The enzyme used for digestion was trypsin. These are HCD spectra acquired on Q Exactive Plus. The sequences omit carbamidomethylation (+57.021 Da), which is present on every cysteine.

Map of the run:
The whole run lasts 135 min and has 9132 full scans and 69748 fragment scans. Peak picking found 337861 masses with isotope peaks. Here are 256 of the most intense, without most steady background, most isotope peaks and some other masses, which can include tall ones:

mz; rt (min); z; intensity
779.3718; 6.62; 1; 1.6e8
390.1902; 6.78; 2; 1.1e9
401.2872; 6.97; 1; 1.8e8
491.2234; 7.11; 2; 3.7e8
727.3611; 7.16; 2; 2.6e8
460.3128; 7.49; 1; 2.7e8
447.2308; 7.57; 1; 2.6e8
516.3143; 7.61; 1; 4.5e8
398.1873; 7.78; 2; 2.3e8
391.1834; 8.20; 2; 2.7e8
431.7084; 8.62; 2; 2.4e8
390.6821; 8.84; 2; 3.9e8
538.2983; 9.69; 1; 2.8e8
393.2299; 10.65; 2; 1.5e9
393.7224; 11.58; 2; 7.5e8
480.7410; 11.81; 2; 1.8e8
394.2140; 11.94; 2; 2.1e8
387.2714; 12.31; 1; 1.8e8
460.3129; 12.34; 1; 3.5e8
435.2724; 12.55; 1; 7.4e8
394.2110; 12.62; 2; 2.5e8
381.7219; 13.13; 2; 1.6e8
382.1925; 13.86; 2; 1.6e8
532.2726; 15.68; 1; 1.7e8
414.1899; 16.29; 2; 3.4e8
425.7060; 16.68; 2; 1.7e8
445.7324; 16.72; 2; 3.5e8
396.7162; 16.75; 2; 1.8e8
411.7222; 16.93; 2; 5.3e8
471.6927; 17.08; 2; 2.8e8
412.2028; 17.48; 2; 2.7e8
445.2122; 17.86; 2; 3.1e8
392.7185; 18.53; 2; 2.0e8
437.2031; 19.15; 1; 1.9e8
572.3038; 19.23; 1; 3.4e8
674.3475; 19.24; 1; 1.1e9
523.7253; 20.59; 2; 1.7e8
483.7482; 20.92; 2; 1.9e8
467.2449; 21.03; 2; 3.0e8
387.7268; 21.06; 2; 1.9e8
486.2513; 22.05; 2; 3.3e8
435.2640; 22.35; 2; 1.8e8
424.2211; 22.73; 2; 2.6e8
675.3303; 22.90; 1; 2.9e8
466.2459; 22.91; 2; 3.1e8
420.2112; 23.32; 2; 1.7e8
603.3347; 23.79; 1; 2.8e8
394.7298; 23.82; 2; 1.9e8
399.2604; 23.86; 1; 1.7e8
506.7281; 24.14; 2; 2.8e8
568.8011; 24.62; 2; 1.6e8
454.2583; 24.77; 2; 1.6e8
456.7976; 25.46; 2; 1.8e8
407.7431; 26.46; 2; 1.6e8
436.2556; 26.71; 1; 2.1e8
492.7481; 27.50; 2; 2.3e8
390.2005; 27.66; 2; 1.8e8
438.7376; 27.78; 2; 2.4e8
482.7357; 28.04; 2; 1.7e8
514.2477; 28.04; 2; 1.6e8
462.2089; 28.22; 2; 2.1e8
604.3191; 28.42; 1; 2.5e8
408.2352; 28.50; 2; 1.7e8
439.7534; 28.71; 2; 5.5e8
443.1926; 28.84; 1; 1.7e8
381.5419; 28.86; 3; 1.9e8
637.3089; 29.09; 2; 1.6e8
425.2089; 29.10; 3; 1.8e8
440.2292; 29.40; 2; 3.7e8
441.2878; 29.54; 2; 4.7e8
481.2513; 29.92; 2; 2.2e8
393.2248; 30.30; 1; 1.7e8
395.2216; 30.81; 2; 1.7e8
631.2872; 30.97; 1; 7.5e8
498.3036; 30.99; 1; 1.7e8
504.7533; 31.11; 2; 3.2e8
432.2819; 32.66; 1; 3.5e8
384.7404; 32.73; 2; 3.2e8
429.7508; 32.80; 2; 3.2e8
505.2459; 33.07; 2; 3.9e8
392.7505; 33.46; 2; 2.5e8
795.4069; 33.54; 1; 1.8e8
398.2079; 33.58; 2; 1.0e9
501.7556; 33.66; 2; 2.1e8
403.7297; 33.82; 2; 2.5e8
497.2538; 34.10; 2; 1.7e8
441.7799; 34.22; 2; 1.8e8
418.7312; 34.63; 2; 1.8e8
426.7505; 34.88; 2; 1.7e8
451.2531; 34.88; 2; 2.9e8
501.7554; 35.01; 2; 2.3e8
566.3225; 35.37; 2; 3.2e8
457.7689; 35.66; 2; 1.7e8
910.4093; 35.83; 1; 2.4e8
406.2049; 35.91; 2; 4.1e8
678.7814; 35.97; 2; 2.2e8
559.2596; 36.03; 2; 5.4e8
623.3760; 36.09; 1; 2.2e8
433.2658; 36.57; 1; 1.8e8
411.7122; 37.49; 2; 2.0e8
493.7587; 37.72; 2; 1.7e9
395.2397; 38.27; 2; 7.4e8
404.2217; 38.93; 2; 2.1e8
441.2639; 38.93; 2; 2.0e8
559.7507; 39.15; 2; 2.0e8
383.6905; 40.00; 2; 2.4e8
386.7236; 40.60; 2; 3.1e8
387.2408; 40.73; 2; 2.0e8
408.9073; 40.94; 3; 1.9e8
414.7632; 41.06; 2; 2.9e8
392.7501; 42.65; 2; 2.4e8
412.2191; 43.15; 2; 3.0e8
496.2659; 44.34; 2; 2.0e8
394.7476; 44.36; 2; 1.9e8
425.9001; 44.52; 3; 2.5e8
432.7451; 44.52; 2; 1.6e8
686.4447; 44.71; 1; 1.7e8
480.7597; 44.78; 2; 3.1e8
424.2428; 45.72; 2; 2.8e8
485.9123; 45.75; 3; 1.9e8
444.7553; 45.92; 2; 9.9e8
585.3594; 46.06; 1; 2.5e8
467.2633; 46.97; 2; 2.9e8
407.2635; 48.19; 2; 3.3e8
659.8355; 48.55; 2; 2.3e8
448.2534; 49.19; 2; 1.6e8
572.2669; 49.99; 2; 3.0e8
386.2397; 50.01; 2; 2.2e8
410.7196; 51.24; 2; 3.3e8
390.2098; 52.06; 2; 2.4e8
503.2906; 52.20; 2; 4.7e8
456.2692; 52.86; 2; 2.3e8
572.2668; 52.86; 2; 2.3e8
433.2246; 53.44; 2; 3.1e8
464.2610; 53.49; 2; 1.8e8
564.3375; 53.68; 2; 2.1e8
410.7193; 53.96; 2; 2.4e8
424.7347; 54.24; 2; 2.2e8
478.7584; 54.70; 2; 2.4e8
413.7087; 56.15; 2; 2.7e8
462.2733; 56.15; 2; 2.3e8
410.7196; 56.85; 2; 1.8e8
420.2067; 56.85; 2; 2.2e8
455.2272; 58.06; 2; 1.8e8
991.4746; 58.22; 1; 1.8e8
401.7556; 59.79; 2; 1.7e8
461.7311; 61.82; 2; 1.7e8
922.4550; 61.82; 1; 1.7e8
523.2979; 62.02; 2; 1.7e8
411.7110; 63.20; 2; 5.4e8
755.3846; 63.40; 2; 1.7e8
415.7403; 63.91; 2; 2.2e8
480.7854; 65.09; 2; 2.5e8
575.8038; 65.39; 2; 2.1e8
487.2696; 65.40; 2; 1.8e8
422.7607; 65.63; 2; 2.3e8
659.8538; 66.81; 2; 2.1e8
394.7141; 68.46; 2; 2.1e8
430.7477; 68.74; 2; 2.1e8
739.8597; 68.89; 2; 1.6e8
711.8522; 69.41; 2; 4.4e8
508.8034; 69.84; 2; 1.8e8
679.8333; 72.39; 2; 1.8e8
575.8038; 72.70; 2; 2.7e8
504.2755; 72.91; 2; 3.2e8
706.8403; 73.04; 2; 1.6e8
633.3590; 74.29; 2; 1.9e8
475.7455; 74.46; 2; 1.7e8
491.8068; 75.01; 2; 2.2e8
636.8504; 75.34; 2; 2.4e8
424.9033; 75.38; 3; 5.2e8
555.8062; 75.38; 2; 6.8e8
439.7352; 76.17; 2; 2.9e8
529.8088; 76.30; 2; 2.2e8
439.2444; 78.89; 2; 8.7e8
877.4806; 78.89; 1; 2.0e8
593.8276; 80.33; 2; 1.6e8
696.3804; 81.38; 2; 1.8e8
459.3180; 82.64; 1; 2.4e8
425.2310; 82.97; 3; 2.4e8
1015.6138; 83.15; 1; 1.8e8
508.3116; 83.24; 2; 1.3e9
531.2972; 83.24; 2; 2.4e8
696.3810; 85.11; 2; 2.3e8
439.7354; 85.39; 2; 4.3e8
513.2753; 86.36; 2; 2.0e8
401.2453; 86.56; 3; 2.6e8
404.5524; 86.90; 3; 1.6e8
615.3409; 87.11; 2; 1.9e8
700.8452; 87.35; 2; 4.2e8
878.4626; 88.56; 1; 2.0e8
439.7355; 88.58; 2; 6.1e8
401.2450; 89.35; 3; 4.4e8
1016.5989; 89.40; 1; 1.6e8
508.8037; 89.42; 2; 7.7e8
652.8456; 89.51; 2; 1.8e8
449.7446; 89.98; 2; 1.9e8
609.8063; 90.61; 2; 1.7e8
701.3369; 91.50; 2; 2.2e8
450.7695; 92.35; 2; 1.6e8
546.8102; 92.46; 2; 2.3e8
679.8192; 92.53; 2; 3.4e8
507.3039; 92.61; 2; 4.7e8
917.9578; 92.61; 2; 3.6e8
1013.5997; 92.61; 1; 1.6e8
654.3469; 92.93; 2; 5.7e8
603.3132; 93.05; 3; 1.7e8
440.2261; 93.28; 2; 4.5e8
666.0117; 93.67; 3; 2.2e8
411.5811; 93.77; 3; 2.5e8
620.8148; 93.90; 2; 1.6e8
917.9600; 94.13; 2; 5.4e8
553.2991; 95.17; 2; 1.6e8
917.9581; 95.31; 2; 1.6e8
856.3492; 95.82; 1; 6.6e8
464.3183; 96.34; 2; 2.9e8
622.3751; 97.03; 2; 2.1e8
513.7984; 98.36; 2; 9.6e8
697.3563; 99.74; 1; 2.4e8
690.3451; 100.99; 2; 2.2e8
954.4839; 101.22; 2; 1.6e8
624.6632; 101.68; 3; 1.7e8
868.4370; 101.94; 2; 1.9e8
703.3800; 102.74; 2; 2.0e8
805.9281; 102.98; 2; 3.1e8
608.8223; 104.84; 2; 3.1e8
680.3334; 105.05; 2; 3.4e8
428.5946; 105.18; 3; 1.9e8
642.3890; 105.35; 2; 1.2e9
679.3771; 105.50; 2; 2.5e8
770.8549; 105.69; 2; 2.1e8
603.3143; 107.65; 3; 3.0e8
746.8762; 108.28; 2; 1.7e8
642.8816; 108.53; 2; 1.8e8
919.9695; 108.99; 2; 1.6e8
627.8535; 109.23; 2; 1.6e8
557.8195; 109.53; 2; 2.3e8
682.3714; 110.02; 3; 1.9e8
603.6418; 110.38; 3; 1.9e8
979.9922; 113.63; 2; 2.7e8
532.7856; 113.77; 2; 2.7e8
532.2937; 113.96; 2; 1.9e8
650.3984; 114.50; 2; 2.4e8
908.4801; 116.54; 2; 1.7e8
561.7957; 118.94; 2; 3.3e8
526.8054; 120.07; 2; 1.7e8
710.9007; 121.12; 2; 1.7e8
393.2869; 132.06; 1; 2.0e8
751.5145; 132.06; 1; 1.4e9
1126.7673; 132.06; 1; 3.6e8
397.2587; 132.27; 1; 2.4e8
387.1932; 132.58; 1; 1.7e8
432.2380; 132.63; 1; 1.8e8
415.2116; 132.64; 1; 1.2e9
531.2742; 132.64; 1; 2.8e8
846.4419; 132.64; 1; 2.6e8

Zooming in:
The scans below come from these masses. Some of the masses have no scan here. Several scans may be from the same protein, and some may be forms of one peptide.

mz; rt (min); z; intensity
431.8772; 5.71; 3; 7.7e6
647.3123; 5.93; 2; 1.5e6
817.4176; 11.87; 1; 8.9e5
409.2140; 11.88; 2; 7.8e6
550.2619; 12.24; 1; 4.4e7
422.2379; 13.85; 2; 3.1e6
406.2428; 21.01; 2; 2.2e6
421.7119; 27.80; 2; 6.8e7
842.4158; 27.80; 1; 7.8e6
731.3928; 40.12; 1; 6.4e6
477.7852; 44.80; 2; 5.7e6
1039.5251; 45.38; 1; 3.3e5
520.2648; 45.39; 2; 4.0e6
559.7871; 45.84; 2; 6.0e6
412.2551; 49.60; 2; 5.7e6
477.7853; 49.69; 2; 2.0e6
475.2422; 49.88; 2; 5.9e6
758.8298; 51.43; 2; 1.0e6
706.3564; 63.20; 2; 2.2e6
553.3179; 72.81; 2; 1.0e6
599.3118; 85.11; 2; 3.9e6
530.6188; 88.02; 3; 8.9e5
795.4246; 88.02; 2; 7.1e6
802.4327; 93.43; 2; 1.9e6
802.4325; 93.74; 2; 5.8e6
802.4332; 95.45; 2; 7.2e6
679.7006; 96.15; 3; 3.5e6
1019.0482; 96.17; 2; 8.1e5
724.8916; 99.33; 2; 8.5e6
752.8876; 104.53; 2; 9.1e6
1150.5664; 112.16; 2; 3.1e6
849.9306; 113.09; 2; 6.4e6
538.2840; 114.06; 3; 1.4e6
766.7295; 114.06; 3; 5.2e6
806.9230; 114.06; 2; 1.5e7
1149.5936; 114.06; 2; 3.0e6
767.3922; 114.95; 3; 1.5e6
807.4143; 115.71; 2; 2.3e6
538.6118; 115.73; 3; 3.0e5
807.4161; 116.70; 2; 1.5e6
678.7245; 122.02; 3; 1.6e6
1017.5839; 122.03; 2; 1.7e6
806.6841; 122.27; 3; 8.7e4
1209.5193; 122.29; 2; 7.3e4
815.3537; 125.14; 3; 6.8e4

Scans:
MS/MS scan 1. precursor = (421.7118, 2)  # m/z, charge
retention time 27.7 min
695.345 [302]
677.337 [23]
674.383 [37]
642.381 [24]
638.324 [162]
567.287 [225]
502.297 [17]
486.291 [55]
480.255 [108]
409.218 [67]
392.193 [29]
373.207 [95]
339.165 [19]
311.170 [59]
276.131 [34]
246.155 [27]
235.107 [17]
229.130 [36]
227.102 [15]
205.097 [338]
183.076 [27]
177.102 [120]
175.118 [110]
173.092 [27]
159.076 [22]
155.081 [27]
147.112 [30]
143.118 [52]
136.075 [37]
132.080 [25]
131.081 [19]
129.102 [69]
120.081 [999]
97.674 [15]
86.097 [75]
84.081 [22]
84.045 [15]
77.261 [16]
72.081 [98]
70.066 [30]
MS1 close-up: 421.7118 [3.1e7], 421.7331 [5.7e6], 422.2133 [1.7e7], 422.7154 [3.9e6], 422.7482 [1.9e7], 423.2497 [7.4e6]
Match: FGASAYAR (99%)
Interpreted peaks:
y_1: 175.118
y_2: 246.155
y_3: 409.218
y_4: 480.255
y_5: 567.287
y_6: 638.324
y_7: 695.345
b_2: 205.097
b_3: 276.131
y_2-NH3: 229.130
y_3-NH3: 392.193
y_7-H2O: 677.337
a_2: 177.102
internal AS-CO: 131.081
internal AS: 159.076
internal AY: 235.107
imm. F: 120.081
imm. Y: 136.075

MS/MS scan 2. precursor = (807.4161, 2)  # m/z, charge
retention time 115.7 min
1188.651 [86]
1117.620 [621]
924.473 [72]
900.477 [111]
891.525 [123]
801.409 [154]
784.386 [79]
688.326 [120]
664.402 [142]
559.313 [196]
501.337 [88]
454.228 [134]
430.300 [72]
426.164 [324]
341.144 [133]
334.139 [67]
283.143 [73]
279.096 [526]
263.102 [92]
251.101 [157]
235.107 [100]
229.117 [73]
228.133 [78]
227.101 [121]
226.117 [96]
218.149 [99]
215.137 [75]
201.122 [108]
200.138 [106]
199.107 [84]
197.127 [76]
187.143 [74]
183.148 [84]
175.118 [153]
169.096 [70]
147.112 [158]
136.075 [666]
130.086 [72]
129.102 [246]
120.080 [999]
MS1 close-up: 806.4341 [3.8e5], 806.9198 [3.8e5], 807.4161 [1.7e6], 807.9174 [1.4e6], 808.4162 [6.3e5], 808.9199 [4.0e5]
Match: YN(deam)FAPENIYALVAK (98%)
Interpreted peaks:
y_1: 147.112
y_2: 218.149
y_4: 430.300
y_5: 501.337
y_6: 664.402
y_8: 891.525
y_10: 1117.620
y_10++: 559.313
y_11: 1188.651
b_2: 279.096
b_3: 426.164
y_1-H2O: 129.102
y_1-NH3: 130.086
y_2-H2O: 200.138
y_2-NH3: 201.122
a_2: 251.101
internal AP: 169.096
internal PE-CO: 199.107
internal PE: 227.101
internal NI: 228.133
internal YA: 235.107
internal N(deam)F: 263.102
internal N(deam)FA: 334.139
internal PEN: 341.144
internal PENI: 454.228
internal PENIYA: 688.326
imm. F: 120.080
imm. Y: 136.075

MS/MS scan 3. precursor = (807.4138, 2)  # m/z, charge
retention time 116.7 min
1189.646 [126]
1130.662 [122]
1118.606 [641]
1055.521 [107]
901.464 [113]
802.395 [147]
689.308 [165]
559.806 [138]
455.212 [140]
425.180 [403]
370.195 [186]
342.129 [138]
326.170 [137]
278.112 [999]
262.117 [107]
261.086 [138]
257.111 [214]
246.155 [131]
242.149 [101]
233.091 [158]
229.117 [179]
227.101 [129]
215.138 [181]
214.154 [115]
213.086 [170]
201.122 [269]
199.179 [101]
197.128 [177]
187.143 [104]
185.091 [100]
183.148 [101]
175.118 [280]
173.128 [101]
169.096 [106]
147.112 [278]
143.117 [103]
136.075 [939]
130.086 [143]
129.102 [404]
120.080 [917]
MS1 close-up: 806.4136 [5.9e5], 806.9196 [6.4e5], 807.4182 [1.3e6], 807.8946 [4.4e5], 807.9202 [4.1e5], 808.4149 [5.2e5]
Match: YNFAPEN(deam)IYALVAK (65%)
Interpreted peaks:
y_1: 147.112
y_10: 1118.606
y_10++: 559.806
y_11: 1189.646
b_2: 278.112
b_3: 425.180
y_1-H2O: 129.102
y_1-NH3: 130.086
y_2-NH3: 201.122
b_2-NH3: 261.086
internal AP: 169.096
internal PE: 227.101
internal N(deam)I: 229.117
internal NF: 262.117
internal PEN(deam): 342.129
internal PEN(deam)I: 455.212
internal PEN(deam)IYA: 689.308
imm. F: 120.080
imm. Y: 136.075

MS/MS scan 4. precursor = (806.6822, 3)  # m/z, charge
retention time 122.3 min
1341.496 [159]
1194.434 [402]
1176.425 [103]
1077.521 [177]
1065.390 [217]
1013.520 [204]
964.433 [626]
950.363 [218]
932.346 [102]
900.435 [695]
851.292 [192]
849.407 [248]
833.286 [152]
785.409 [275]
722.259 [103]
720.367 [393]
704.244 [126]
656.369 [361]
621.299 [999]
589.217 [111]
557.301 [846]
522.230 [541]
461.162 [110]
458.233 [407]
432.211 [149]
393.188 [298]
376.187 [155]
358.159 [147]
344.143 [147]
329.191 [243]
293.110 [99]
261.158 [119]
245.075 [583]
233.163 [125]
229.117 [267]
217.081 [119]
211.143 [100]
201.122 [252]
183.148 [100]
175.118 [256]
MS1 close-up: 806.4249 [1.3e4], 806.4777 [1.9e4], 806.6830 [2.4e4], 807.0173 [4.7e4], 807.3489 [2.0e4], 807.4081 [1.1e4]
Match: EGYEQDEVDEFLDEVVEAM(ox)R (99%)
Interpreted peaks:
y_1: 175.118
y_3: 393.188
y_4: 522.230
y_5: 621.299
y_6: 720.367
y_7: 849.407
y_8: 964.433
y_9: 1077.521
b_6: 722.259
b_7: 851.292
b_8: 950.363
b_9: 1065.390
b_10: 1194.434
b_11: 1341.496
y_3-CH4SO: 329.191
y_4-CH4SO: 458.233
y_5-CH4SO: 557.301
y_6-CH4SO: 656.369
y_7-CH4SO: 785.409
y_8-CH4SO: 900.435
y_9-CH4SO: 1013.520
b_4-H2O: 461.162
b_5-H2O: 589.217
b_6-H2O: 704.244
b_7-H2O: 833.286
b_8-H2O: 932.346
b_10-H2O: 1176.425
internal EV-CO: 201.122
internal DE-CO: 217.081
internal EV: 229.117
internal FL-CO: 233.163
internal DE: 245.075
internal FL: 261.158
internal YE: 293.110
internal DEV: 344.143
internal LDE: 358.159
internal FLD: 376.187

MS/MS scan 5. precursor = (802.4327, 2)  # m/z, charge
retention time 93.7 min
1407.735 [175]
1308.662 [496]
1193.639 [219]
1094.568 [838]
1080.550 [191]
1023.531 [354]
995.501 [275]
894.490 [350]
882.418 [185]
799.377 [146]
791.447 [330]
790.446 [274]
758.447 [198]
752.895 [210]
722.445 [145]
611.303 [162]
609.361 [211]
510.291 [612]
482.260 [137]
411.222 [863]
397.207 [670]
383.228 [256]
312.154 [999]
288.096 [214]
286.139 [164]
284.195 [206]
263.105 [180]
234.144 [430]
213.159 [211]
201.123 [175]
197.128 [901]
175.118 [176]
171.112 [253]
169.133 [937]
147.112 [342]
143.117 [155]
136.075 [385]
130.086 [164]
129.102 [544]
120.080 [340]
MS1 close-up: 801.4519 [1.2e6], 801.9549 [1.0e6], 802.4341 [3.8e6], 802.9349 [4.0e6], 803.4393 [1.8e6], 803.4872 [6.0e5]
Match: not identified

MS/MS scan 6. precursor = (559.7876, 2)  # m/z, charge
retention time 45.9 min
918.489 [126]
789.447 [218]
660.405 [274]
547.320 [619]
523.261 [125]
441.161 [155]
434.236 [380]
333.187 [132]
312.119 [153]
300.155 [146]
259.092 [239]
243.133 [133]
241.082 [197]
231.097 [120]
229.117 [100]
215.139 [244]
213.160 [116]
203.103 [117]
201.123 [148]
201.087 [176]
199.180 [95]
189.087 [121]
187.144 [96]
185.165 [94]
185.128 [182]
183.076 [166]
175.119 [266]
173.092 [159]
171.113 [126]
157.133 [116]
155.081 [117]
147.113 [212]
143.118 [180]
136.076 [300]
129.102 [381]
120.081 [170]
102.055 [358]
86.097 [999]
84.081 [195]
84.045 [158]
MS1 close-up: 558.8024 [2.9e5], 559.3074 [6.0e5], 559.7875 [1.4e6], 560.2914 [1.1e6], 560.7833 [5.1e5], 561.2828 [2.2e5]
Match: EAEEILTSAR (99%)
Interpreted peaks:
y_1: 175.119
y_3: 333.187
y_4: 434.236
y_5: 547.320
y_6: 660.405
y_7: 789.447
y_8: 918.489
b_2: 201.087
b_2-H2O: 183.076
b_3-H2O: 312.119
b_4-H2O: 441.161
a_1: 102.055
a_2: 173.092
internal LT-CO: 187.144
internal TS: 189.087
internal LT: 215.139
internal EE-CO: 231.097
internal EE-H2O: 241.082
internal EI: 243.133
internal EE: 259.092
imm. E-H2O: 84.045
imm. L/I: 86.097

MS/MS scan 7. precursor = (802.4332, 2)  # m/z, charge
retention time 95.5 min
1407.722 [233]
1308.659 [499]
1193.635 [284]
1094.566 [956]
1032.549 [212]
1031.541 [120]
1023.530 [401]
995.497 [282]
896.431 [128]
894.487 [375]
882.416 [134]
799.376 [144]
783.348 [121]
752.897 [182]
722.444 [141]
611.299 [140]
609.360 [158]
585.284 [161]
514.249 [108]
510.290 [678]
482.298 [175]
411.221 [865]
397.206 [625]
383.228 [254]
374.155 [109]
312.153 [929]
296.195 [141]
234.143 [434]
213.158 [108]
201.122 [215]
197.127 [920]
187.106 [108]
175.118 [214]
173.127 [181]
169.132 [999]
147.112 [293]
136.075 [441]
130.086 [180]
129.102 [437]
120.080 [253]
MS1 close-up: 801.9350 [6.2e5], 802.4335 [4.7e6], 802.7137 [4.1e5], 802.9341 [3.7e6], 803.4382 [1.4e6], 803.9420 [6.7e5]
Match: no confident match

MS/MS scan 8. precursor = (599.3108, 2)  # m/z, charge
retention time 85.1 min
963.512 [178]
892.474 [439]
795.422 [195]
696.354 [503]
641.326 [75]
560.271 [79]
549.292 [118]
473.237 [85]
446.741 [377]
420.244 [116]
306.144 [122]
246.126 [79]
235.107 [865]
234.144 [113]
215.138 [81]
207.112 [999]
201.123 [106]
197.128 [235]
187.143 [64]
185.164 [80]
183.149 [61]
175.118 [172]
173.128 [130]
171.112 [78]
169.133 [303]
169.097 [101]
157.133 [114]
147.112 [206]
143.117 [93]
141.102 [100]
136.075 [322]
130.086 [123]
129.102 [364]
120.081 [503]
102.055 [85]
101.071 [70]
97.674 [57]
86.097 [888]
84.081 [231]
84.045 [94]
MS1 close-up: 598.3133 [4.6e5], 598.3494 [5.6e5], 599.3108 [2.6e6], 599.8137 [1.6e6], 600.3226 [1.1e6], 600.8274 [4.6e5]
Match: SFAPVFESVSK (99%)
Interpreted peaks:
y_1: 147.112
y_2: 234.144
y_4: 420.244
y_5: 549.292
y_6: 696.354
y_7: 795.422
y_8: 892.474
y_8++: 446.741
y_9: 963.512
b_2: 235.107
b_3: 306.144
y_1-H2O: 129.102
y_1-NH3: 130.086
a_2: 207.112
internal AP-CO: 141.102
internal AP: 169.097
internal PV-CO: 169.133
internal PV: 197.128
internal PVFE: 473.237
internal PVFES: 560.271
imm. E-H2O: 84.045
imm. K-NH3: 84.081
imm. E: 102.055
imm. F: 120.081

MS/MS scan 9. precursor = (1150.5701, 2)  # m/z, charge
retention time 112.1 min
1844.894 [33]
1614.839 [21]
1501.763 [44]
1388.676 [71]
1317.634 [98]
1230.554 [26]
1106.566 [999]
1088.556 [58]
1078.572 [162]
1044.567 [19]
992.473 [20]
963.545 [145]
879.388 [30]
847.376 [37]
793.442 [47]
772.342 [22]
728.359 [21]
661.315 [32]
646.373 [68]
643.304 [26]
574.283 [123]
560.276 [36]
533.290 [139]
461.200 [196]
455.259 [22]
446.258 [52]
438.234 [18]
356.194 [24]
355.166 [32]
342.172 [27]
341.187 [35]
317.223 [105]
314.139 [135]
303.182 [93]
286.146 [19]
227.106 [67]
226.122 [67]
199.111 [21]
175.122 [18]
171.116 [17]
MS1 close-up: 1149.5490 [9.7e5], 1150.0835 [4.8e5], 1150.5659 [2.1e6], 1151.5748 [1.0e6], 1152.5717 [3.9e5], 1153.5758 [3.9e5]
Match: AVANVN(deam)DVIAPEIIGFDAADQR isolated at M+1 (80%)
Interpreted peaks:
y_1: 175.122
y_2: 303.182
y_5: 560.276
y_8: 879.388
y_9: 992.473
y_15: 1614.839
y_17: 1844.894
b_2: 171.116
b_4: 356.194
b_5: 455.259
y_2-NH3: 286.146
b_5-NH3: 438.234

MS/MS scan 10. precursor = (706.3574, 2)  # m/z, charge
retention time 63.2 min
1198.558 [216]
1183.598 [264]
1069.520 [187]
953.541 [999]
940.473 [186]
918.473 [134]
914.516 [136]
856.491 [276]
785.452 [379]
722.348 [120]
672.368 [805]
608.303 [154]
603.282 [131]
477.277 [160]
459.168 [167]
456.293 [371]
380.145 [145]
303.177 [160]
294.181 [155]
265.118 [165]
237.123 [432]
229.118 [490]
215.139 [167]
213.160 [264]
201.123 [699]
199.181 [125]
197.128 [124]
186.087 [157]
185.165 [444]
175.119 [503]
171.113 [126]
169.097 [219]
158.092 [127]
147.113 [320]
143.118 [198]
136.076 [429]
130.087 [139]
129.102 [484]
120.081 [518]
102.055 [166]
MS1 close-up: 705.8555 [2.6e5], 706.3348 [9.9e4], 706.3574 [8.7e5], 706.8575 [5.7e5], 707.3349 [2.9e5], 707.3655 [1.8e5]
Match: VEDDPAISEPLAR (99%)
Interpreted peaks:
y_1: 175.119
y_4: 456.293
y_6: 672.368
y_7: 785.452
y_8: 856.491
y_9: 953.541
y_9++: 477.277
y_11: 1183.598
b_2: 229.118
b_4: 459.168
y_1-NH3: 158.092
a_2: 201.123
internal PA: 169.097
imm. E: 102.055

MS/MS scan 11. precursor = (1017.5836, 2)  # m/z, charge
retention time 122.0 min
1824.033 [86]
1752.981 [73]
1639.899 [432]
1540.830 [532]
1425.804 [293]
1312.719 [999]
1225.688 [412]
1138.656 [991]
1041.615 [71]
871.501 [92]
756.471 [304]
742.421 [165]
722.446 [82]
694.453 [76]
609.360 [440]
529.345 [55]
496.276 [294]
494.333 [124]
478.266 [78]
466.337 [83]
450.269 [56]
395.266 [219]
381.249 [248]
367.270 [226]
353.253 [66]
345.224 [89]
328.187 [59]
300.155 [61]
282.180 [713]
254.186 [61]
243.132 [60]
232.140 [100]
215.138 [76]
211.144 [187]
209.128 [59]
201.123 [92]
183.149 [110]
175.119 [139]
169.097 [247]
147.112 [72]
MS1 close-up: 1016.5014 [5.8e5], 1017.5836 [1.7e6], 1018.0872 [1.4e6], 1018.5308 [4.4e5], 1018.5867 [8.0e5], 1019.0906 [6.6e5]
Match: IPAIVDISSPGIDNLALLGR (99%)
Interpreted peaks:
y_1: 175.119
y_2: 232.140
y_3: 345.224
y_5: 529.345
y_7: 756.471
y_8: 871.501
y_11: 1138.656
y_12: 1225.688
y_13: 1312.719
y_14: 1425.804
y_15: 1540.830
y_16: 1639.899
y_17: 1752.981
y_18: 1824.033
b_2: 211.144
b_3: 282.180
b_4: 395.266
b_5: 494.333
b_6: 609.360
b_7: 722.446
a_2: 183.149
a_3: 254.186
a_4: 367.270
a_5: 466.337
a_7: 694.453
internal PA: 169.097
internal IS: 201.123
internal IVD: 328.187
internal PAIV: 381.249
internal PAIVD: 496.276

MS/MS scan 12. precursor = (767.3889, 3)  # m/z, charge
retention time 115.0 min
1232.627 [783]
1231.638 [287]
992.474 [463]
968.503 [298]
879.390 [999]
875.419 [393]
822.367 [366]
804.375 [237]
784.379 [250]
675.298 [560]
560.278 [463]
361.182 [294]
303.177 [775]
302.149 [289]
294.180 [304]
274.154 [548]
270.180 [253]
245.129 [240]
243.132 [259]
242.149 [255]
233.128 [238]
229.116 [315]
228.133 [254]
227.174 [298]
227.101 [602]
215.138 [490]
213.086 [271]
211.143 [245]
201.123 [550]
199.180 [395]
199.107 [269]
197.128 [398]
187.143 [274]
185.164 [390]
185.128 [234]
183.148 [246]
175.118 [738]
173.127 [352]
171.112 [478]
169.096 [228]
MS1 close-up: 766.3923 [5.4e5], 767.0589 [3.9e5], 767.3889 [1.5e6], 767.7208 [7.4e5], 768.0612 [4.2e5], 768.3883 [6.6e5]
Match: AVANVN(deam)DVIAPEIIGFDAADQR isolated at M+1 (60%) / AVAN(deam)VNDVIAPEIIGFDAADQR isolated at M+1 (30%)
Interpreted peaks under the best match:
y_1: 175.118
y_2: 303.177
y_5: 560.278
y_6: 675.298
y_7: 822.367
y_8: 879.390
y_9: 992.474
b_2: 171.112
b_3: 242.149
b_8: 784.379
b_10: 968.503

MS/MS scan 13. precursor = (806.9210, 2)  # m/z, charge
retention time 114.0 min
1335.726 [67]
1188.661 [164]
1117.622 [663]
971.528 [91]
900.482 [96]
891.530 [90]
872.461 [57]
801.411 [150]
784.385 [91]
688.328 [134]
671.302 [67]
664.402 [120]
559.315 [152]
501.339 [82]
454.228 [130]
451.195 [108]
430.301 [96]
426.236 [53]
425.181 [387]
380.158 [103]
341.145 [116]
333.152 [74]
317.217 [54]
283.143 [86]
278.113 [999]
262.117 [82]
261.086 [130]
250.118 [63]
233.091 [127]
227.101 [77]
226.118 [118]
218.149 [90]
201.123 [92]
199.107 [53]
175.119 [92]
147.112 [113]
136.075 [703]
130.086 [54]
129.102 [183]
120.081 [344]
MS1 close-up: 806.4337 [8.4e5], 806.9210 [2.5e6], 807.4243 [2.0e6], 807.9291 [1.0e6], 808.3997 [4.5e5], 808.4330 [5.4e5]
Compared with scan 2, the neutral mass is about 0.99 Da lighter. The peaks in common include that scan's y_2, y_4, y_5, y_6, y_8, y_10, y_10++ and y_11. Shifted by that mass: that scan's b_2 to 278.113, b_3 to 425.181.
Match: YNFAPENIYALVAK (99%)
Interpreted peaks:
y_1: 147.112
y_2: 218.149
y_3: 317.217
y_4: 430.301
y_5: 501.339
y_6: 664.402
y_8: 891.530
y_10: 1117.622
y_10++: 559.315
y_11: 1188.661
y_12: 1335.726
b_2: 278.113
b_3: 425.181
y_1-H2O: 129.102
y_1-NH3: 130.086
y_2-NH3: 201.123
b_2-NH3: 261.086
a_2: 250.118
internal PE-CO: 199.107
internal PE: 227.101
internal NF: 262.117
internal NFA: 333.152
internal PEN: 341.145
internal PENI: 454.228
internal PENIYA: 688.328
imm. F: 120.081
imm. Y: 136.075

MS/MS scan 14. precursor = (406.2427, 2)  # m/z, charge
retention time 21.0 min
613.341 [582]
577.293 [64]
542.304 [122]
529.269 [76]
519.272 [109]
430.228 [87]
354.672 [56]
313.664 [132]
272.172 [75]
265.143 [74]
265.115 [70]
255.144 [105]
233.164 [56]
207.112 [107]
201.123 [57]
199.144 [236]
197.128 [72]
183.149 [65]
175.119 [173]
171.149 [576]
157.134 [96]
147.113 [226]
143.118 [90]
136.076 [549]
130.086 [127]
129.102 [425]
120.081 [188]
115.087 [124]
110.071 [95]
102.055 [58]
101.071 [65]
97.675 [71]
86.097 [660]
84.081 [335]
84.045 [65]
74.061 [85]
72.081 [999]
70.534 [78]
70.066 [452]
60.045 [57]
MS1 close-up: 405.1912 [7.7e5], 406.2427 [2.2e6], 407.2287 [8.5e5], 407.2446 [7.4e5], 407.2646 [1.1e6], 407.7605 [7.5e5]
Match: VVAGVNPR (60%)
Interpreted peaks:
y_1: 175.119
y_2: 272.172
y_5: 542.304
y_6: 613.341
b_2: 199.144
y_2-NH3: 255.144
a_2: 171.149
imm. P: 70.066
imm. V: 72.081

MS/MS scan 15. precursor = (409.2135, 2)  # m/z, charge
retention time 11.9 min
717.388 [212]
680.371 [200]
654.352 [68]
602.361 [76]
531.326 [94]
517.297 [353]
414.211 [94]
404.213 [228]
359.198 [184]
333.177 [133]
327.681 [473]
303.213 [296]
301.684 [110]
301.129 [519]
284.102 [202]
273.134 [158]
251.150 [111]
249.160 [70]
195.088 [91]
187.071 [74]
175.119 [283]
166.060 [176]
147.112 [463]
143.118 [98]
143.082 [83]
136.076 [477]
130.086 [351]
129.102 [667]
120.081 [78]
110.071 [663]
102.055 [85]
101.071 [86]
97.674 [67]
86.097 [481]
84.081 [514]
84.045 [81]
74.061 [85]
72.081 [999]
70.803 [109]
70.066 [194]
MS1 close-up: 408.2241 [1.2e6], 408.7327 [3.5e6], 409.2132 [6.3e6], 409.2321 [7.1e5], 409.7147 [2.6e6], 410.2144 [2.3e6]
Match: YHLAGEK (99%)
Interpreted peaks:
y_1: 147.112
y_3: 333.177
y_4: 404.213
y_5: 517.297
y_6: 654.352
y_6++: 327.681
b_2: 301.129
b_3: 414.211
y_1-H2O: 129.102
y_1-NH3: 130.086
a_2: 273.134
internal GE: 187.071
internal HL: 251.150
imm. E-H2O: 84.045
imm. K-NH3: 84.081
imm. L/I: 86.097
imm. E: 102.055
imm. H: 110.071
imm. Y: 136.076

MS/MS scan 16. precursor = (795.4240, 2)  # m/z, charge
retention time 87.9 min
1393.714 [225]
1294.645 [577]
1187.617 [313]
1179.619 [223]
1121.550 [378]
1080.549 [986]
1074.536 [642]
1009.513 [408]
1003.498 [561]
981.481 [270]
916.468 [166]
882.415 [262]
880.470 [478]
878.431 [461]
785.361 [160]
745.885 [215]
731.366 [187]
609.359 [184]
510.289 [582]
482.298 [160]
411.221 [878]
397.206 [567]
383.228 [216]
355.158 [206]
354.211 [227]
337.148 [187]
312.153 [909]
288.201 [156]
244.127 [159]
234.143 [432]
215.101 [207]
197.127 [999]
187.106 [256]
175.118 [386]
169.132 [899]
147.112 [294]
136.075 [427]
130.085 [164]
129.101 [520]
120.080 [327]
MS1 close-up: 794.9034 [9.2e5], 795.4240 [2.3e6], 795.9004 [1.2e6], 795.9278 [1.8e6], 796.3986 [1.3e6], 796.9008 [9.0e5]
Match: VPVDVAEGDVVIYSK (99%)
Interpreted peaks:
y_1: 147.112
y_2: 234.143
y_3: 397.206
y_5: 609.359
y_8: 880.470
y_9: 1009.513
y_11: 1179.619
y_12: 1294.645
y_13: 1393.714
y_14++: 745.885
b_2: 197.127
b_4: 411.221
b_5: 510.289
b_9: 882.415
b_10: 981.481
b_11: 1080.549
y_1-H2O: 129.101
y_1-NH3: 130.085
a_2: 169.132
a_4: 383.228
a_5: 482.298
internal VD-CO: 187.106
internal VD: 215.101
internal PVD: 312.153
imm. Y: 136.075

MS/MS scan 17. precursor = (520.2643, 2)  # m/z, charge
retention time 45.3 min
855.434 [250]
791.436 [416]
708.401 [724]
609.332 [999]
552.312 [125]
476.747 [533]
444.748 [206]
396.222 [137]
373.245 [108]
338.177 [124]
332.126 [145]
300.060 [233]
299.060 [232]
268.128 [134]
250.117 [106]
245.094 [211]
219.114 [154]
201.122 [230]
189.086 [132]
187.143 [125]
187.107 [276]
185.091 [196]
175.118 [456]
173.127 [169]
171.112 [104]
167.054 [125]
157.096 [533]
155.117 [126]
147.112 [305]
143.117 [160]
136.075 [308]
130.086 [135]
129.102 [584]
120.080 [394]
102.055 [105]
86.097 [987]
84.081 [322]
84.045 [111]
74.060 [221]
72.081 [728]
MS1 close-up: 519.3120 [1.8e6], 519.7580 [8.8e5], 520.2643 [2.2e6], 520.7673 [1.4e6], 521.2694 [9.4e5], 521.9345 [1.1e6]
Match: SPM(ox)VGTLYR (99%)
Interpreted peaks:
y_1: 175.118
y_2: 338.177
y_4: 552.312
y_5: 609.332
y_6: 708.401
y_7: 855.434
y_8++: 476.747
b_2: 185.091
b_3: 332.126
y_7-CH4SO: 791.436
y_8-CH4SO++: 444.748
b_3-CH4SO: 268.128
a_2: 157.096
internal PM(ox): 245.094
imm. V: 72.081
imm. T: 74.060
imm. L/I: 86.097
imm. Y: 136.075

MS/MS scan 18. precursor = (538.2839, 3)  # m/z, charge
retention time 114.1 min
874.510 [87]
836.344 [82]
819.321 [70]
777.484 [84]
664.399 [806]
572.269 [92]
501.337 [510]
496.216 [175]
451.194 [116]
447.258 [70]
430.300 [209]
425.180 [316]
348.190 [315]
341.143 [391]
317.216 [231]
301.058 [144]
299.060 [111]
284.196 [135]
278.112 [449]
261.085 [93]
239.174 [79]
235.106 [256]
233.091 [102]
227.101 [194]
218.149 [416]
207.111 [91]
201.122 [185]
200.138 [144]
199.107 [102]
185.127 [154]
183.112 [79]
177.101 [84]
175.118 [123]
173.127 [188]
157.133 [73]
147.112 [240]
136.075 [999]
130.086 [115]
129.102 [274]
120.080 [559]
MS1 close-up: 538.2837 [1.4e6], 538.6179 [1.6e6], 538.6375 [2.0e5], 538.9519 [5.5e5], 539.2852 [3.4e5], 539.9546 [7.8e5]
The same neutral mass as scan 13, in a different charge state and at about the same time. Shared peaks include scan 13's b_2, b_3, y_1, y_2, y_3, y_4, y_5 and y_6.
Match: YNFAPENIYALVAK (99%)
Interpreted peaks:
y_1: 147.112
y_2: 218.149
y_3: 317.216
y_4: 430.300
y_5: 501.337
y_6: 664.399
y_7: 777.484
b_2: 278.112
b_3: 425.180
b_4: 496.216
y_1-H2O: 129.102
y_1-NH3: 130.086
y_2-H2O: 200.138
y_2-NH3: 201.122
b_2-NH3: 261.085
b_7-NH3: 819.321
internal AL-CO: 157.133
internal AL: 185.127
internal PE-CO: 199.107
internal YA-CO: 207.111
internal PE: 227.101
internal YA: 235.106
internal ALV: 284.196
internal PEN: 341.143
internal IYA: 348.190
internal YALV: 447.258
imm. F: 120.080
imm. Y: 136.075

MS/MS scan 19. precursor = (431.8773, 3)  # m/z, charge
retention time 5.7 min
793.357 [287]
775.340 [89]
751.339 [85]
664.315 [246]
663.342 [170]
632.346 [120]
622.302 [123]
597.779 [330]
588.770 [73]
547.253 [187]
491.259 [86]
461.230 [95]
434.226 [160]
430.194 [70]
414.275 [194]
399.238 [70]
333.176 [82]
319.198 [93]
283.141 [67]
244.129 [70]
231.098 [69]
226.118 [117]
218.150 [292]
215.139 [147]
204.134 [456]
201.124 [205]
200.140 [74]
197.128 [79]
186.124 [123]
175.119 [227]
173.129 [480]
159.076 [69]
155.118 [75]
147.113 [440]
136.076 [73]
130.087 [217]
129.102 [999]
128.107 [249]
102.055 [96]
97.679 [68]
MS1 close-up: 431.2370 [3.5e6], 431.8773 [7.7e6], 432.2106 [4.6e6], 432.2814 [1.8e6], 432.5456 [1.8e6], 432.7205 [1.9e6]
Match: VTGN(deam)KETETEGK (98%)
Interpreted peaks:
y_1: 147.113
y_2: 204.134
y_3: 333.176
y_4: 434.226
y_6: 664.315
y_7: 793.357
y_8++: 461.230
y_10++: 547.253
y_11++: 597.779
b_2: 201.124
y_1-H2O: 129.102
y_1-NH3: 130.087
y_2-H2O: 186.124
y_7-H2O: 775.340
y_11-H2O++: 588.770
a_2: 173.129
internal TG: 159.076
internal ET: 231.098
internal N(deam)K: 244.129
internal GN(deam)KE: 430.194
imm. E: 102.055

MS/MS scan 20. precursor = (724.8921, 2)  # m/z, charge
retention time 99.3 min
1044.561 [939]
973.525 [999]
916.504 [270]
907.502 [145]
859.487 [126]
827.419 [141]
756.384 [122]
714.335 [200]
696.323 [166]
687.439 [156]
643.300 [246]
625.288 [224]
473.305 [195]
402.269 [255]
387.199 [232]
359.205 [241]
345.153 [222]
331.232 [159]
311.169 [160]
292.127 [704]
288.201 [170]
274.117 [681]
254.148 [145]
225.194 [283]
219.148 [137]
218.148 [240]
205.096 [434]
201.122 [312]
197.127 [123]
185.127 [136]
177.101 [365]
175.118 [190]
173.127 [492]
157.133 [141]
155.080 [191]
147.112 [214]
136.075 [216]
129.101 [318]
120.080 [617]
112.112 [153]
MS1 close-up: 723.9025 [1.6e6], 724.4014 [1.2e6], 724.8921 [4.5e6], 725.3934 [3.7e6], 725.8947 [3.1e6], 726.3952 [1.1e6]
Match: GFSIAGGGDTLAAIAK (99%)
Interpreted peaks:
y_1: 147.112
y_2: 218.148
y_3: 331.232
y_4: 402.269
y_5: 473.305
y_7: 687.439
y_9: 859.487
y_10: 916.504
y_11: 973.525
y_12: 1044.561
b_2: 205.096
b_3: 292.127
y_1-H2O: 129.101
y_2-NH3: 201.122
b_3-H2O: 274.117
b_4-H2O: 387.199
a_2: 177.101
internal IA-CO: 157.133
internal IA: 185.127
imm. F: 120.080

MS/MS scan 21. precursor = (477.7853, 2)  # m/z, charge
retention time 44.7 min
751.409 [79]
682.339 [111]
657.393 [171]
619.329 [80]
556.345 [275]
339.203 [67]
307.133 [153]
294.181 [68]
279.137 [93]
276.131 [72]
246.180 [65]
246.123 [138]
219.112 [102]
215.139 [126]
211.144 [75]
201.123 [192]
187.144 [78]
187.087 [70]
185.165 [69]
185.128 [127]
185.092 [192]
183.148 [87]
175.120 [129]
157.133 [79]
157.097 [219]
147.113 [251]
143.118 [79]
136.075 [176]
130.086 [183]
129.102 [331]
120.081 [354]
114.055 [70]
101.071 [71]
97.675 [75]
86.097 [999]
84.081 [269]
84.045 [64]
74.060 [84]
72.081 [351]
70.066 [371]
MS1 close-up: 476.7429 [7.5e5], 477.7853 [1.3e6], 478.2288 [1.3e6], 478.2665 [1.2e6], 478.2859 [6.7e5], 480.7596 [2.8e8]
Match: SPLTPLQAK (98%)
Interpreted peaks:
y_1: 147.113
y_5: 556.345
y_6: 657.393
b_2: 185.092
y_1-H2O: 129.102
y_1-NH3: 130.086
y_2-NH3: 201.123
a_2: 157.097
internal PL-CO: 183.148
internal LT-CO: 187.144
internal PL: 211.144
internal LT: 215.139
internal PLQ: 339.203
imm. P: 70.066
imm. T: 74.060
imm. Q-NH3: 84.045
imm. K-NH3: 84.081
imm. L/I: 86.097
imm. Q: 101.071

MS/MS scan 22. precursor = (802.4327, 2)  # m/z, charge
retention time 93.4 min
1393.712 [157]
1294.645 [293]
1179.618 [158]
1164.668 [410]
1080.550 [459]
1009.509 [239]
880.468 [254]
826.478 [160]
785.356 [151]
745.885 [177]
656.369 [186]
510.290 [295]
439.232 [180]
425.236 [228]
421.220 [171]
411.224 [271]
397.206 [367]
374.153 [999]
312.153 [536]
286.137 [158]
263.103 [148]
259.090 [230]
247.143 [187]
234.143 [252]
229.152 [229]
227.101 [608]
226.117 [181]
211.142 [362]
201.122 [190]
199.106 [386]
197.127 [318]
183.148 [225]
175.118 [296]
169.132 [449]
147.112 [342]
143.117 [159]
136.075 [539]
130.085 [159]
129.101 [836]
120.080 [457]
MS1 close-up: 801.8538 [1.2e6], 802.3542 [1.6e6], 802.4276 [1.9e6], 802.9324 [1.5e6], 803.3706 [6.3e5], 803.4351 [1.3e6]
Match: no reliable match

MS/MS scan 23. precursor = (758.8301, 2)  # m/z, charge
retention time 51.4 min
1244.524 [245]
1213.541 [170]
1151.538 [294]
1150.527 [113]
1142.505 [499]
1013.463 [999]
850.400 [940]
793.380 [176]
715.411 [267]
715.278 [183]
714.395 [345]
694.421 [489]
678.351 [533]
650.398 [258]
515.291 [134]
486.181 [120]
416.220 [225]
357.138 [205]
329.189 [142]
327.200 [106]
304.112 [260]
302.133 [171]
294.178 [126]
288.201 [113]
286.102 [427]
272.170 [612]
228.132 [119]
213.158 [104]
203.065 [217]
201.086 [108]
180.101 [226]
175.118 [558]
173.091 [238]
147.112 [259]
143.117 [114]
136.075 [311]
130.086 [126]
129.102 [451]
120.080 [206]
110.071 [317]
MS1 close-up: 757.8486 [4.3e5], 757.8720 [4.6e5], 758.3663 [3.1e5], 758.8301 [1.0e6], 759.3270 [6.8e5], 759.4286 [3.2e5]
Match: SDTAEYGDYVSGPR (99%)
Interpreted peaks:
y_1: 175.118
y_2: 272.170
y_3: 329.189
y_4: 416.220
y_5: 515.291
y_6: 678.351
y_7: 793.380
y_8: 850.400
y_9: 1013.463
y_10: 1142.505
y_11: 1213.541
b_2: 203.065
b_3: 304.112
b_3-H2O: 286.102
b_4-H2O: 357.138
b_5-H2O: 486.181
internal TA: 173.091
internal AE: 201.086
internal TAE: 302.133
imm. Y: 136.075

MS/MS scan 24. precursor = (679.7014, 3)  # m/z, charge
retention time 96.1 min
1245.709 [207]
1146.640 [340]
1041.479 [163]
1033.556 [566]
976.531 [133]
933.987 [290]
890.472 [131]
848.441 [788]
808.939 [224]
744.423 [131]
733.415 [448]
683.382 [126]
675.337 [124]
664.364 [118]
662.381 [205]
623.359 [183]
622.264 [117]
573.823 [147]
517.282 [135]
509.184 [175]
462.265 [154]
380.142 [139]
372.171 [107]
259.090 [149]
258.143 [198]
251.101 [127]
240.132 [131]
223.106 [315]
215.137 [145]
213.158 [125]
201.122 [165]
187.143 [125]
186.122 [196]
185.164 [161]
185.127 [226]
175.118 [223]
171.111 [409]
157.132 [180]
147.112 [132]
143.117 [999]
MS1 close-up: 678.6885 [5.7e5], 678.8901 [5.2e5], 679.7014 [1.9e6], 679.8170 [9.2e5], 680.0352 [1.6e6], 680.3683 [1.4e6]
Match: GLSYEEIVLGKDATVTSVR (99%)
Interpreted peaks:
y_1: 175.118
y_4: 462.265
y_6: 662.381
y_7: 733.415
y_8: 848.441
y_9: 976.531
y_10: 1033.556
y_10++: 517.282
y_11: 1146.640
y_11++: 573.823
y_12: 1245.709
y_12++: 623.359
y_14++: 744.423
y_15++: 808.939
y_16++: 890.472
y_17++: 933.987
b_2: 171.111
b_3: 258.143
b_3-H2O: 240.132
a_2: 143.117
internal IV-CO: 185.164
internal GK: 186.122
internal LS: 201.122
internal IV: 213.158
internal SY-CO: 223.106
internal SY: 251.101
internal EE: 259.090
internal SYE: 380.142
internal SYEE: 509.184

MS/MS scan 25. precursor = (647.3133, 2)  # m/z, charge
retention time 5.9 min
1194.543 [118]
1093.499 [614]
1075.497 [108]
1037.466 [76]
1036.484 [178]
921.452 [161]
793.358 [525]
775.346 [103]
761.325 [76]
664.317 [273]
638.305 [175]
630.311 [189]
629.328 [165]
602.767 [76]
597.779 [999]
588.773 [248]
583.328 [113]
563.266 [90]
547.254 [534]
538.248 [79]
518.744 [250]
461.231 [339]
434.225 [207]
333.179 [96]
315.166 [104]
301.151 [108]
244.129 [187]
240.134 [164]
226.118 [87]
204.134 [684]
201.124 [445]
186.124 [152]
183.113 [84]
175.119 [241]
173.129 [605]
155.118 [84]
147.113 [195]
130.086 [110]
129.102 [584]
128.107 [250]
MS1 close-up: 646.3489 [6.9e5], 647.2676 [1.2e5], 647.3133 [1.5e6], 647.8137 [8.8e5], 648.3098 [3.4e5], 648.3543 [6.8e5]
The same neutral mass as scan 19, in a different charge state and at about the same time. Shared peaks include that scan's y_2, y_3, y_4, y_6, y_7, y_8++, y_10++ and y_11++.
Match: VTGN(deam)KETETEGK (99%)
Interpreted peaks:
y_1: 147.113
y_2: 204.134
y_3: 333.179
y_4: 434.225
y_5: 563.266
y_6: 664.317
y_7: 793.358
y_8: 921.452
y_8++: 461.231
y_9: 1036.484
y_9++: 518.744
y_10: 1093.499
y_10++: 547.254
y_11: 1194.543
y_11++: 597.779
b_2: 201.124
b_6: 630.311
y_1-H2O: 129.102
y_1-NH3: 130.086
y_2-H2O: 186.124
y_3-H2O: 315.166
y_7-H2O: 775.346
y_10-H2O: 1075.497
y_10-H2O++: 538.248
y_11-H2O++: 588.773
b_2-H2O: 183.113
b_3-H2O: 240.134
a_2: 173.129
precursor-H2O++: 638.305
internal N(deam)K: 244.129
internal GN(deam)K: 301.151

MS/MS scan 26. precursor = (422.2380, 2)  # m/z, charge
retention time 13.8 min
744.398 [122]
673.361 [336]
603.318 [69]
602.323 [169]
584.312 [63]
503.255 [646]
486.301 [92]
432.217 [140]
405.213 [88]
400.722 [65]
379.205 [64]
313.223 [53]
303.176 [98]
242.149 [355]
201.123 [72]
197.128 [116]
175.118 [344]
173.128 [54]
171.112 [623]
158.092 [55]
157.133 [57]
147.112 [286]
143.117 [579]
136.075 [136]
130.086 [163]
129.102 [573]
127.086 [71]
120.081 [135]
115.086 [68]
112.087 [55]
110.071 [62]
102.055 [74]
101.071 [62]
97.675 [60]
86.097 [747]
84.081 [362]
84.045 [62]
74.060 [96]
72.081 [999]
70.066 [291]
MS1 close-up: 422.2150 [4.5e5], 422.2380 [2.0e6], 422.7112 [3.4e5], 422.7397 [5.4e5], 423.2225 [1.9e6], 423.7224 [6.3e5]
Match: VAAVAEGAR (99%)
Interpreted peaks:
y_1: 175.118
y_3: 303.176
y_4: 432.217
y_5: 503.255
y_6: 602.323
y_7: 673.361
y_8: 744.398
b_2: 171.112
b_3: 242.149
y_1-NH3: 158.092
y_6-H2O: 584.312
a_2: 143.117
imm. V: 72.081
imm. E-H2O: 84.045
imm. E: 102.055
imm. R-NH3: 112.087

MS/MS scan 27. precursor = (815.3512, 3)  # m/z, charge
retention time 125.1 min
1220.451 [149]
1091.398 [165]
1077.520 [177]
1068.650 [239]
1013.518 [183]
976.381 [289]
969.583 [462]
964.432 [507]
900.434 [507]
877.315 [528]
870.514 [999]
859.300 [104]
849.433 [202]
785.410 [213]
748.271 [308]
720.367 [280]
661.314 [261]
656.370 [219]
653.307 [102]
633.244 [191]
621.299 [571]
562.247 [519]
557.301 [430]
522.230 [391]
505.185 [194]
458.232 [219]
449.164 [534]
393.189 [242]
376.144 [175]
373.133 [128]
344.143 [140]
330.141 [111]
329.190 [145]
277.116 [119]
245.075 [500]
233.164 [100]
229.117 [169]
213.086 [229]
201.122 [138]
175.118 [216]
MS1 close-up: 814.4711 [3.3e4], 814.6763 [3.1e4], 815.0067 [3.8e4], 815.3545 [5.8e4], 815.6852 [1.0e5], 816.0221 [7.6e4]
Against scan 4, the neutral mass is about 26.01 Da heavier. Recurring here: scan 4's y_1, y_3, y_4, y_5, y_6, y_8 and y_9. Shifted by that mass: that scan's b_6 to 748.271, b_7 to 877.315, b_8 to 976.381, b_9 to 1091.398, b_10 to 1220.451.
Match: (+26)-EGYEQDEVDEFLDEVVEAM(ox)R (90%)
Interpreted peaks:
y_1: 175.118
y_3: 393.189
y_4: 522.230
y_5: 621.299
y_6: 720.367
y_8: 964.432
y_9: 1077.520
b_2: 213.086
b_3: 376.144
b_4: 505.185
b_5: 633.244
b_6: 748.271
b_7: 877.315
b_8: 976.381
b_9: 1091.398
b_10: 1220.451
y_3-CH4SO: 329.190
y_4-CH4SO: 458.232
y_5-CH4SO: 557.301
y_6-CH4SO: 656.370
y_7-CH4SO: 785.410
y_8-CH4SO: 900.434
y_9-CH4SO: 1013.518
b_7-H2O: 859.300
internal EV-CO: 201.122
internal EV: 229.117
internal DE: 245.075
internal EF: 277.116
internal DEV: 344.143
internal EQD: 373.133

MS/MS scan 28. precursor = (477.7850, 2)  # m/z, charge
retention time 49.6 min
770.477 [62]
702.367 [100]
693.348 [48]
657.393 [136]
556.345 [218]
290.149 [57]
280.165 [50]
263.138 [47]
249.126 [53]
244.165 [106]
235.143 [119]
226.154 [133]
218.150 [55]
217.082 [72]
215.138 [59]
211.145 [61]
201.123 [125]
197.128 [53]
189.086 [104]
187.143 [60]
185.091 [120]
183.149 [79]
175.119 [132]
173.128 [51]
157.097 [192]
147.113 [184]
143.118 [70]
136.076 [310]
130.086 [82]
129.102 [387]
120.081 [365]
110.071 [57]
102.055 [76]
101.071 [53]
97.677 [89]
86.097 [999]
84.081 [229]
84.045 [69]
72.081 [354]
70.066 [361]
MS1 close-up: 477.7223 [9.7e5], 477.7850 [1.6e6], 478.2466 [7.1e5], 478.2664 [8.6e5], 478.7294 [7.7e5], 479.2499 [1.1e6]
Same precursor as scan 21, but 5 min later. The peaks in common include that scan's b_2, y_1, y_5 and y_6.
Match: SPLTPLQAK (99%)
Interpreted peaks:
y_1: 147.113
y_2: 218.150
y_5: 556.345
y_6: 657.393
y_7: 770.477
b_2: 185.091
y_1-H2O: 129.102
y_1-NH3: 130.086
y_2-NH3: 201.123
b_3-H2O: 280.165
a_2: 157.097
internal PL-CO: 183.149
internal LT-CO: 187.143
internal LT-H2O: 197.128
internal PL: 211.145
internal LT: 215.138
imm. P: 70.066
imm. Q-NH3: 84.045
imm. K-NH3: 84.081
imm. L/I: 86.097
imm. Q: 101.071

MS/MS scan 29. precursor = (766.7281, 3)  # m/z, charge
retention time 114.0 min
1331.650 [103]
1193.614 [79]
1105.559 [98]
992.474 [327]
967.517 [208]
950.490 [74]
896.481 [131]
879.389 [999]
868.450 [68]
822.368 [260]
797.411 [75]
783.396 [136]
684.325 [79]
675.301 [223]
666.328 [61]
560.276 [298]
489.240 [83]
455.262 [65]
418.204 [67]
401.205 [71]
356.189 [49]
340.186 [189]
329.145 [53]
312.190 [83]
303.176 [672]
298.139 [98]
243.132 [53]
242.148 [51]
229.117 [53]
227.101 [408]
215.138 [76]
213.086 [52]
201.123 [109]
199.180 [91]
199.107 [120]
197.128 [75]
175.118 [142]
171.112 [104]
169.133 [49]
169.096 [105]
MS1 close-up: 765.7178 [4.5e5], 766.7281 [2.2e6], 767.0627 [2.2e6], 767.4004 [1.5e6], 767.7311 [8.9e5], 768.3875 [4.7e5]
Match: AVANVNDVIAPEIIGFDAADQR (99%)
Interpreted peaks:
y_1: 175.118
y_2: 303.176
y_3: 418.204
y_4: 489.240
y_5: 560.276
y_6: 675.301
y_7: 822.368
y_8: 879.389
y_9: 992.474
y_10: 1105.559
y_12: 1331.650
y_12++: 666.328
b_2: 171.112
b_3: 242.148
b_4: 356.189
b_5: 455.262
b_7: 684.325
b_8: 783.396
b_9: 896.481
b_10: 967.517
b_12: 1193.614
y_6-H2O++: 329.145
b_10-NH3: 950.490
internal AP: 169.096
internal PE-CO: 199.107
internal EI-CO: 215.138
internal PE: 227.101
internal EI: 243.132
internal APE: 298.139
internal PEI: 340.186

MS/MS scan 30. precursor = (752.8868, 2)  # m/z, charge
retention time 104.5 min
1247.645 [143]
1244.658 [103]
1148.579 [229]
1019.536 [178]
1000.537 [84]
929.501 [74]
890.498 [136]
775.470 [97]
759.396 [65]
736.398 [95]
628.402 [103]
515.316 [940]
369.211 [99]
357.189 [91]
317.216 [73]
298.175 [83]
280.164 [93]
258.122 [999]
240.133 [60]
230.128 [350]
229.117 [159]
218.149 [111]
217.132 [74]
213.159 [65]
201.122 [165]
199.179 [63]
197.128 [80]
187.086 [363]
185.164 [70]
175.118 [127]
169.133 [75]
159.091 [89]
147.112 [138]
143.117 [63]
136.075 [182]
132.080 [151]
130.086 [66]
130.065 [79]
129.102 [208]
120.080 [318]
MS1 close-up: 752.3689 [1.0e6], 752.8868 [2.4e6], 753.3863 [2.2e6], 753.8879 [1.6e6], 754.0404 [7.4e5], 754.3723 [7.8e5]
Match: unidentified

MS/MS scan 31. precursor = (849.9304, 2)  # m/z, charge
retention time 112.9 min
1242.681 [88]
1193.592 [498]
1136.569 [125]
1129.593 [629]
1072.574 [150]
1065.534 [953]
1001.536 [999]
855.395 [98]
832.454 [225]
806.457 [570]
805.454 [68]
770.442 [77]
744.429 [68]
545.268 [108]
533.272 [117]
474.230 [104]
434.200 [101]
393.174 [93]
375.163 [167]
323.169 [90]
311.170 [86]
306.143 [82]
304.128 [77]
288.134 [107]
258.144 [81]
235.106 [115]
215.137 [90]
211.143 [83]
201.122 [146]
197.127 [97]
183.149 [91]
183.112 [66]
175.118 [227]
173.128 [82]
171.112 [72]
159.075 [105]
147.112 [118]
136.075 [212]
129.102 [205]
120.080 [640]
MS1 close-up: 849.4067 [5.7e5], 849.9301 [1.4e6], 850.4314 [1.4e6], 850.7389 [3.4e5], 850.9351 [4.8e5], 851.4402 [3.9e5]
Match: ASFSLGAPLSEM(ox)LGFR (99%)
Interpreted peaks:
y_1: 175.118
y_7: 855.395
y_9: 1065.534
y_9++: 533.272
y_10: 1136.569
y_11: 1193.592
b_2: 159.075
b_3: 306.143
b_4: 393.174
y_9-CH4SO: 1001.536
y_10-CH4SO: 1072.574
y_11-CH4SO: 1129.593
y_12-CH4SO: 1242.681
b_3-H2O: 288.134
b_4-H2O: 375.163
b_6-H2O: 545.268
internal LG: 171.112
internal SL-CO: 173.128
internal SL-H2O: 183.112
internal PL-CO: 183.149
internal SL: 201.122
internal PL: 211.143
internal SF: 235.106
internal SLG: 258.144
imm. F: 120.080

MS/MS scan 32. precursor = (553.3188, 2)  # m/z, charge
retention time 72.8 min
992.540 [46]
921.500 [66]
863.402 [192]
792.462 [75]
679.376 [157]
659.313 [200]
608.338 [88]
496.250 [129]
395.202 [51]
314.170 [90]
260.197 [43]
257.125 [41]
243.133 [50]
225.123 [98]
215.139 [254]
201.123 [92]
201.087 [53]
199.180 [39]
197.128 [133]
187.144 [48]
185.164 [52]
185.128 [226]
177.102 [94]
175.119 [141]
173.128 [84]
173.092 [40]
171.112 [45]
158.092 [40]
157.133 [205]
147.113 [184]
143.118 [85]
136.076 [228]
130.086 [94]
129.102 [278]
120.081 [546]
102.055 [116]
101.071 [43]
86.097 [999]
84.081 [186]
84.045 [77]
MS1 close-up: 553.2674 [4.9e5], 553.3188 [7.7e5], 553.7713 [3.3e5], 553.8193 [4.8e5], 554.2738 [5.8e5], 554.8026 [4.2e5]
Match: LAEIAGQYLK (95%)
Interpreted peaks:
y_1: 147.113
y_2: 260.197
y_5: 608.338
y_6: 679.376
y_7: 792.462
y_8: 921.500
y_9: 992.540
b_2: 185.128
b_3: 314.170
y_1-H2O: 129.102
y_1-NH3: 130.086
a_2: 157.133
internal AE-CO: 173.092
internal AE: 201.087
internal EI-CO: 215.139
internal EI-H2O: 225.123
internal EI: 243.133
internal AGQ: 257.125
imm. E-H2O: 84.045
imm. K-NH3: 84.081
imm. L/I: 86.097
imm. Q: 101.071
imm. E: 102.055
imm. Y: 136.076

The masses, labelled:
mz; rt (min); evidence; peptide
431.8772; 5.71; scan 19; VTGN(deam)KETETEGK
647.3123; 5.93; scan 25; VTGN(deam)KETETEGK
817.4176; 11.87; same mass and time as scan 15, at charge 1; YHLAGEK
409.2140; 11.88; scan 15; YHLAGEK
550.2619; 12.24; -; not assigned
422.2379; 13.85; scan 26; VAAVAEGAR
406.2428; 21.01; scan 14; VVAGVNPR (uncertain)
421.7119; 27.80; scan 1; FGASAYAR
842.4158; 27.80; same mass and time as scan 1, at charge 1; FGASAYAR
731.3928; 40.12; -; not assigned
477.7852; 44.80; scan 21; SPLTPLQAK
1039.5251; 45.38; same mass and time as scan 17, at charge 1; SPM(ox)VGTLYR
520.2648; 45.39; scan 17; SPM(ox)VGTLYR
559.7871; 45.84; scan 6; EAEEILTSAR
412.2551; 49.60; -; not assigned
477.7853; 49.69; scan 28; SPLTPLQAK
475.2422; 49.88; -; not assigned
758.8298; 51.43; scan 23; SDTAEYGDYVSGPR
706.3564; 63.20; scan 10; VEDDPAISEPLAR
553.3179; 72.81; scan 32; LAEIAGQYLK
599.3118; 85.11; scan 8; SFAPVFESVSK
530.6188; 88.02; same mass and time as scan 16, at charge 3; VPVDVAEGDVVIYSK
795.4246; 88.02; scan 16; VPVDVAEGDVVIYSK
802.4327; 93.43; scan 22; not assigned
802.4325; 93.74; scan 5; not assigned
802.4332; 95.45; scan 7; not assigned
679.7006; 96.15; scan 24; GLSYEEIVLGKDATVTSVR
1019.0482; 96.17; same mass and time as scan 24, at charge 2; GLSYEEIVLGKDATVTSVR
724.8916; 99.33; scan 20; GFSIAGGGDTLAAIAK
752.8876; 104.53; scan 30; not assigned
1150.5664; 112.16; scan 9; AVANVN(deam)DVIAPEIIGFDAADQR isolated at M+1 (uncertain)
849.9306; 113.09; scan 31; ASFSLGAPLSEM(ox)LGFR
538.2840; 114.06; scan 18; YNFAPENIYALVAK
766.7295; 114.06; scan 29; AVANVNDVIAPEIIGFDAADQR
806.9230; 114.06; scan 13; YNFAPENIYALVAK
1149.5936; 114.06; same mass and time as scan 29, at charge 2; AVANVNDVIAPEIIGFDAADQR
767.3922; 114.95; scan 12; AVANVN(deam)DVIAPEIIGFDAADQR isolated at M+1 (uncertain)
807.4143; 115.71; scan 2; YN(deam)FAPENIYALVAK
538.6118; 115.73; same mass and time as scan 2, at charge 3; YN(deam)FAPENIYALVAK
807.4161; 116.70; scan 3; YNFAPEN(deam)IYALVAK (uncertain)
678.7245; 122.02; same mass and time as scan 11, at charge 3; IPAIVDISSPGIDNLALLGR
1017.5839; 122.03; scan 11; IPAIVDISSPGIDNLALLGR
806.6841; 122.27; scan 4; EGYEQDEVDEFLDEVVEAM(ox)R
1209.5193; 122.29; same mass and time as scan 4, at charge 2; EGYEQDEVDEFLDEVVEAM(ox)R
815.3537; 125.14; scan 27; (+26)-EGYEQDEVDEFLDEVVEAM(ox)R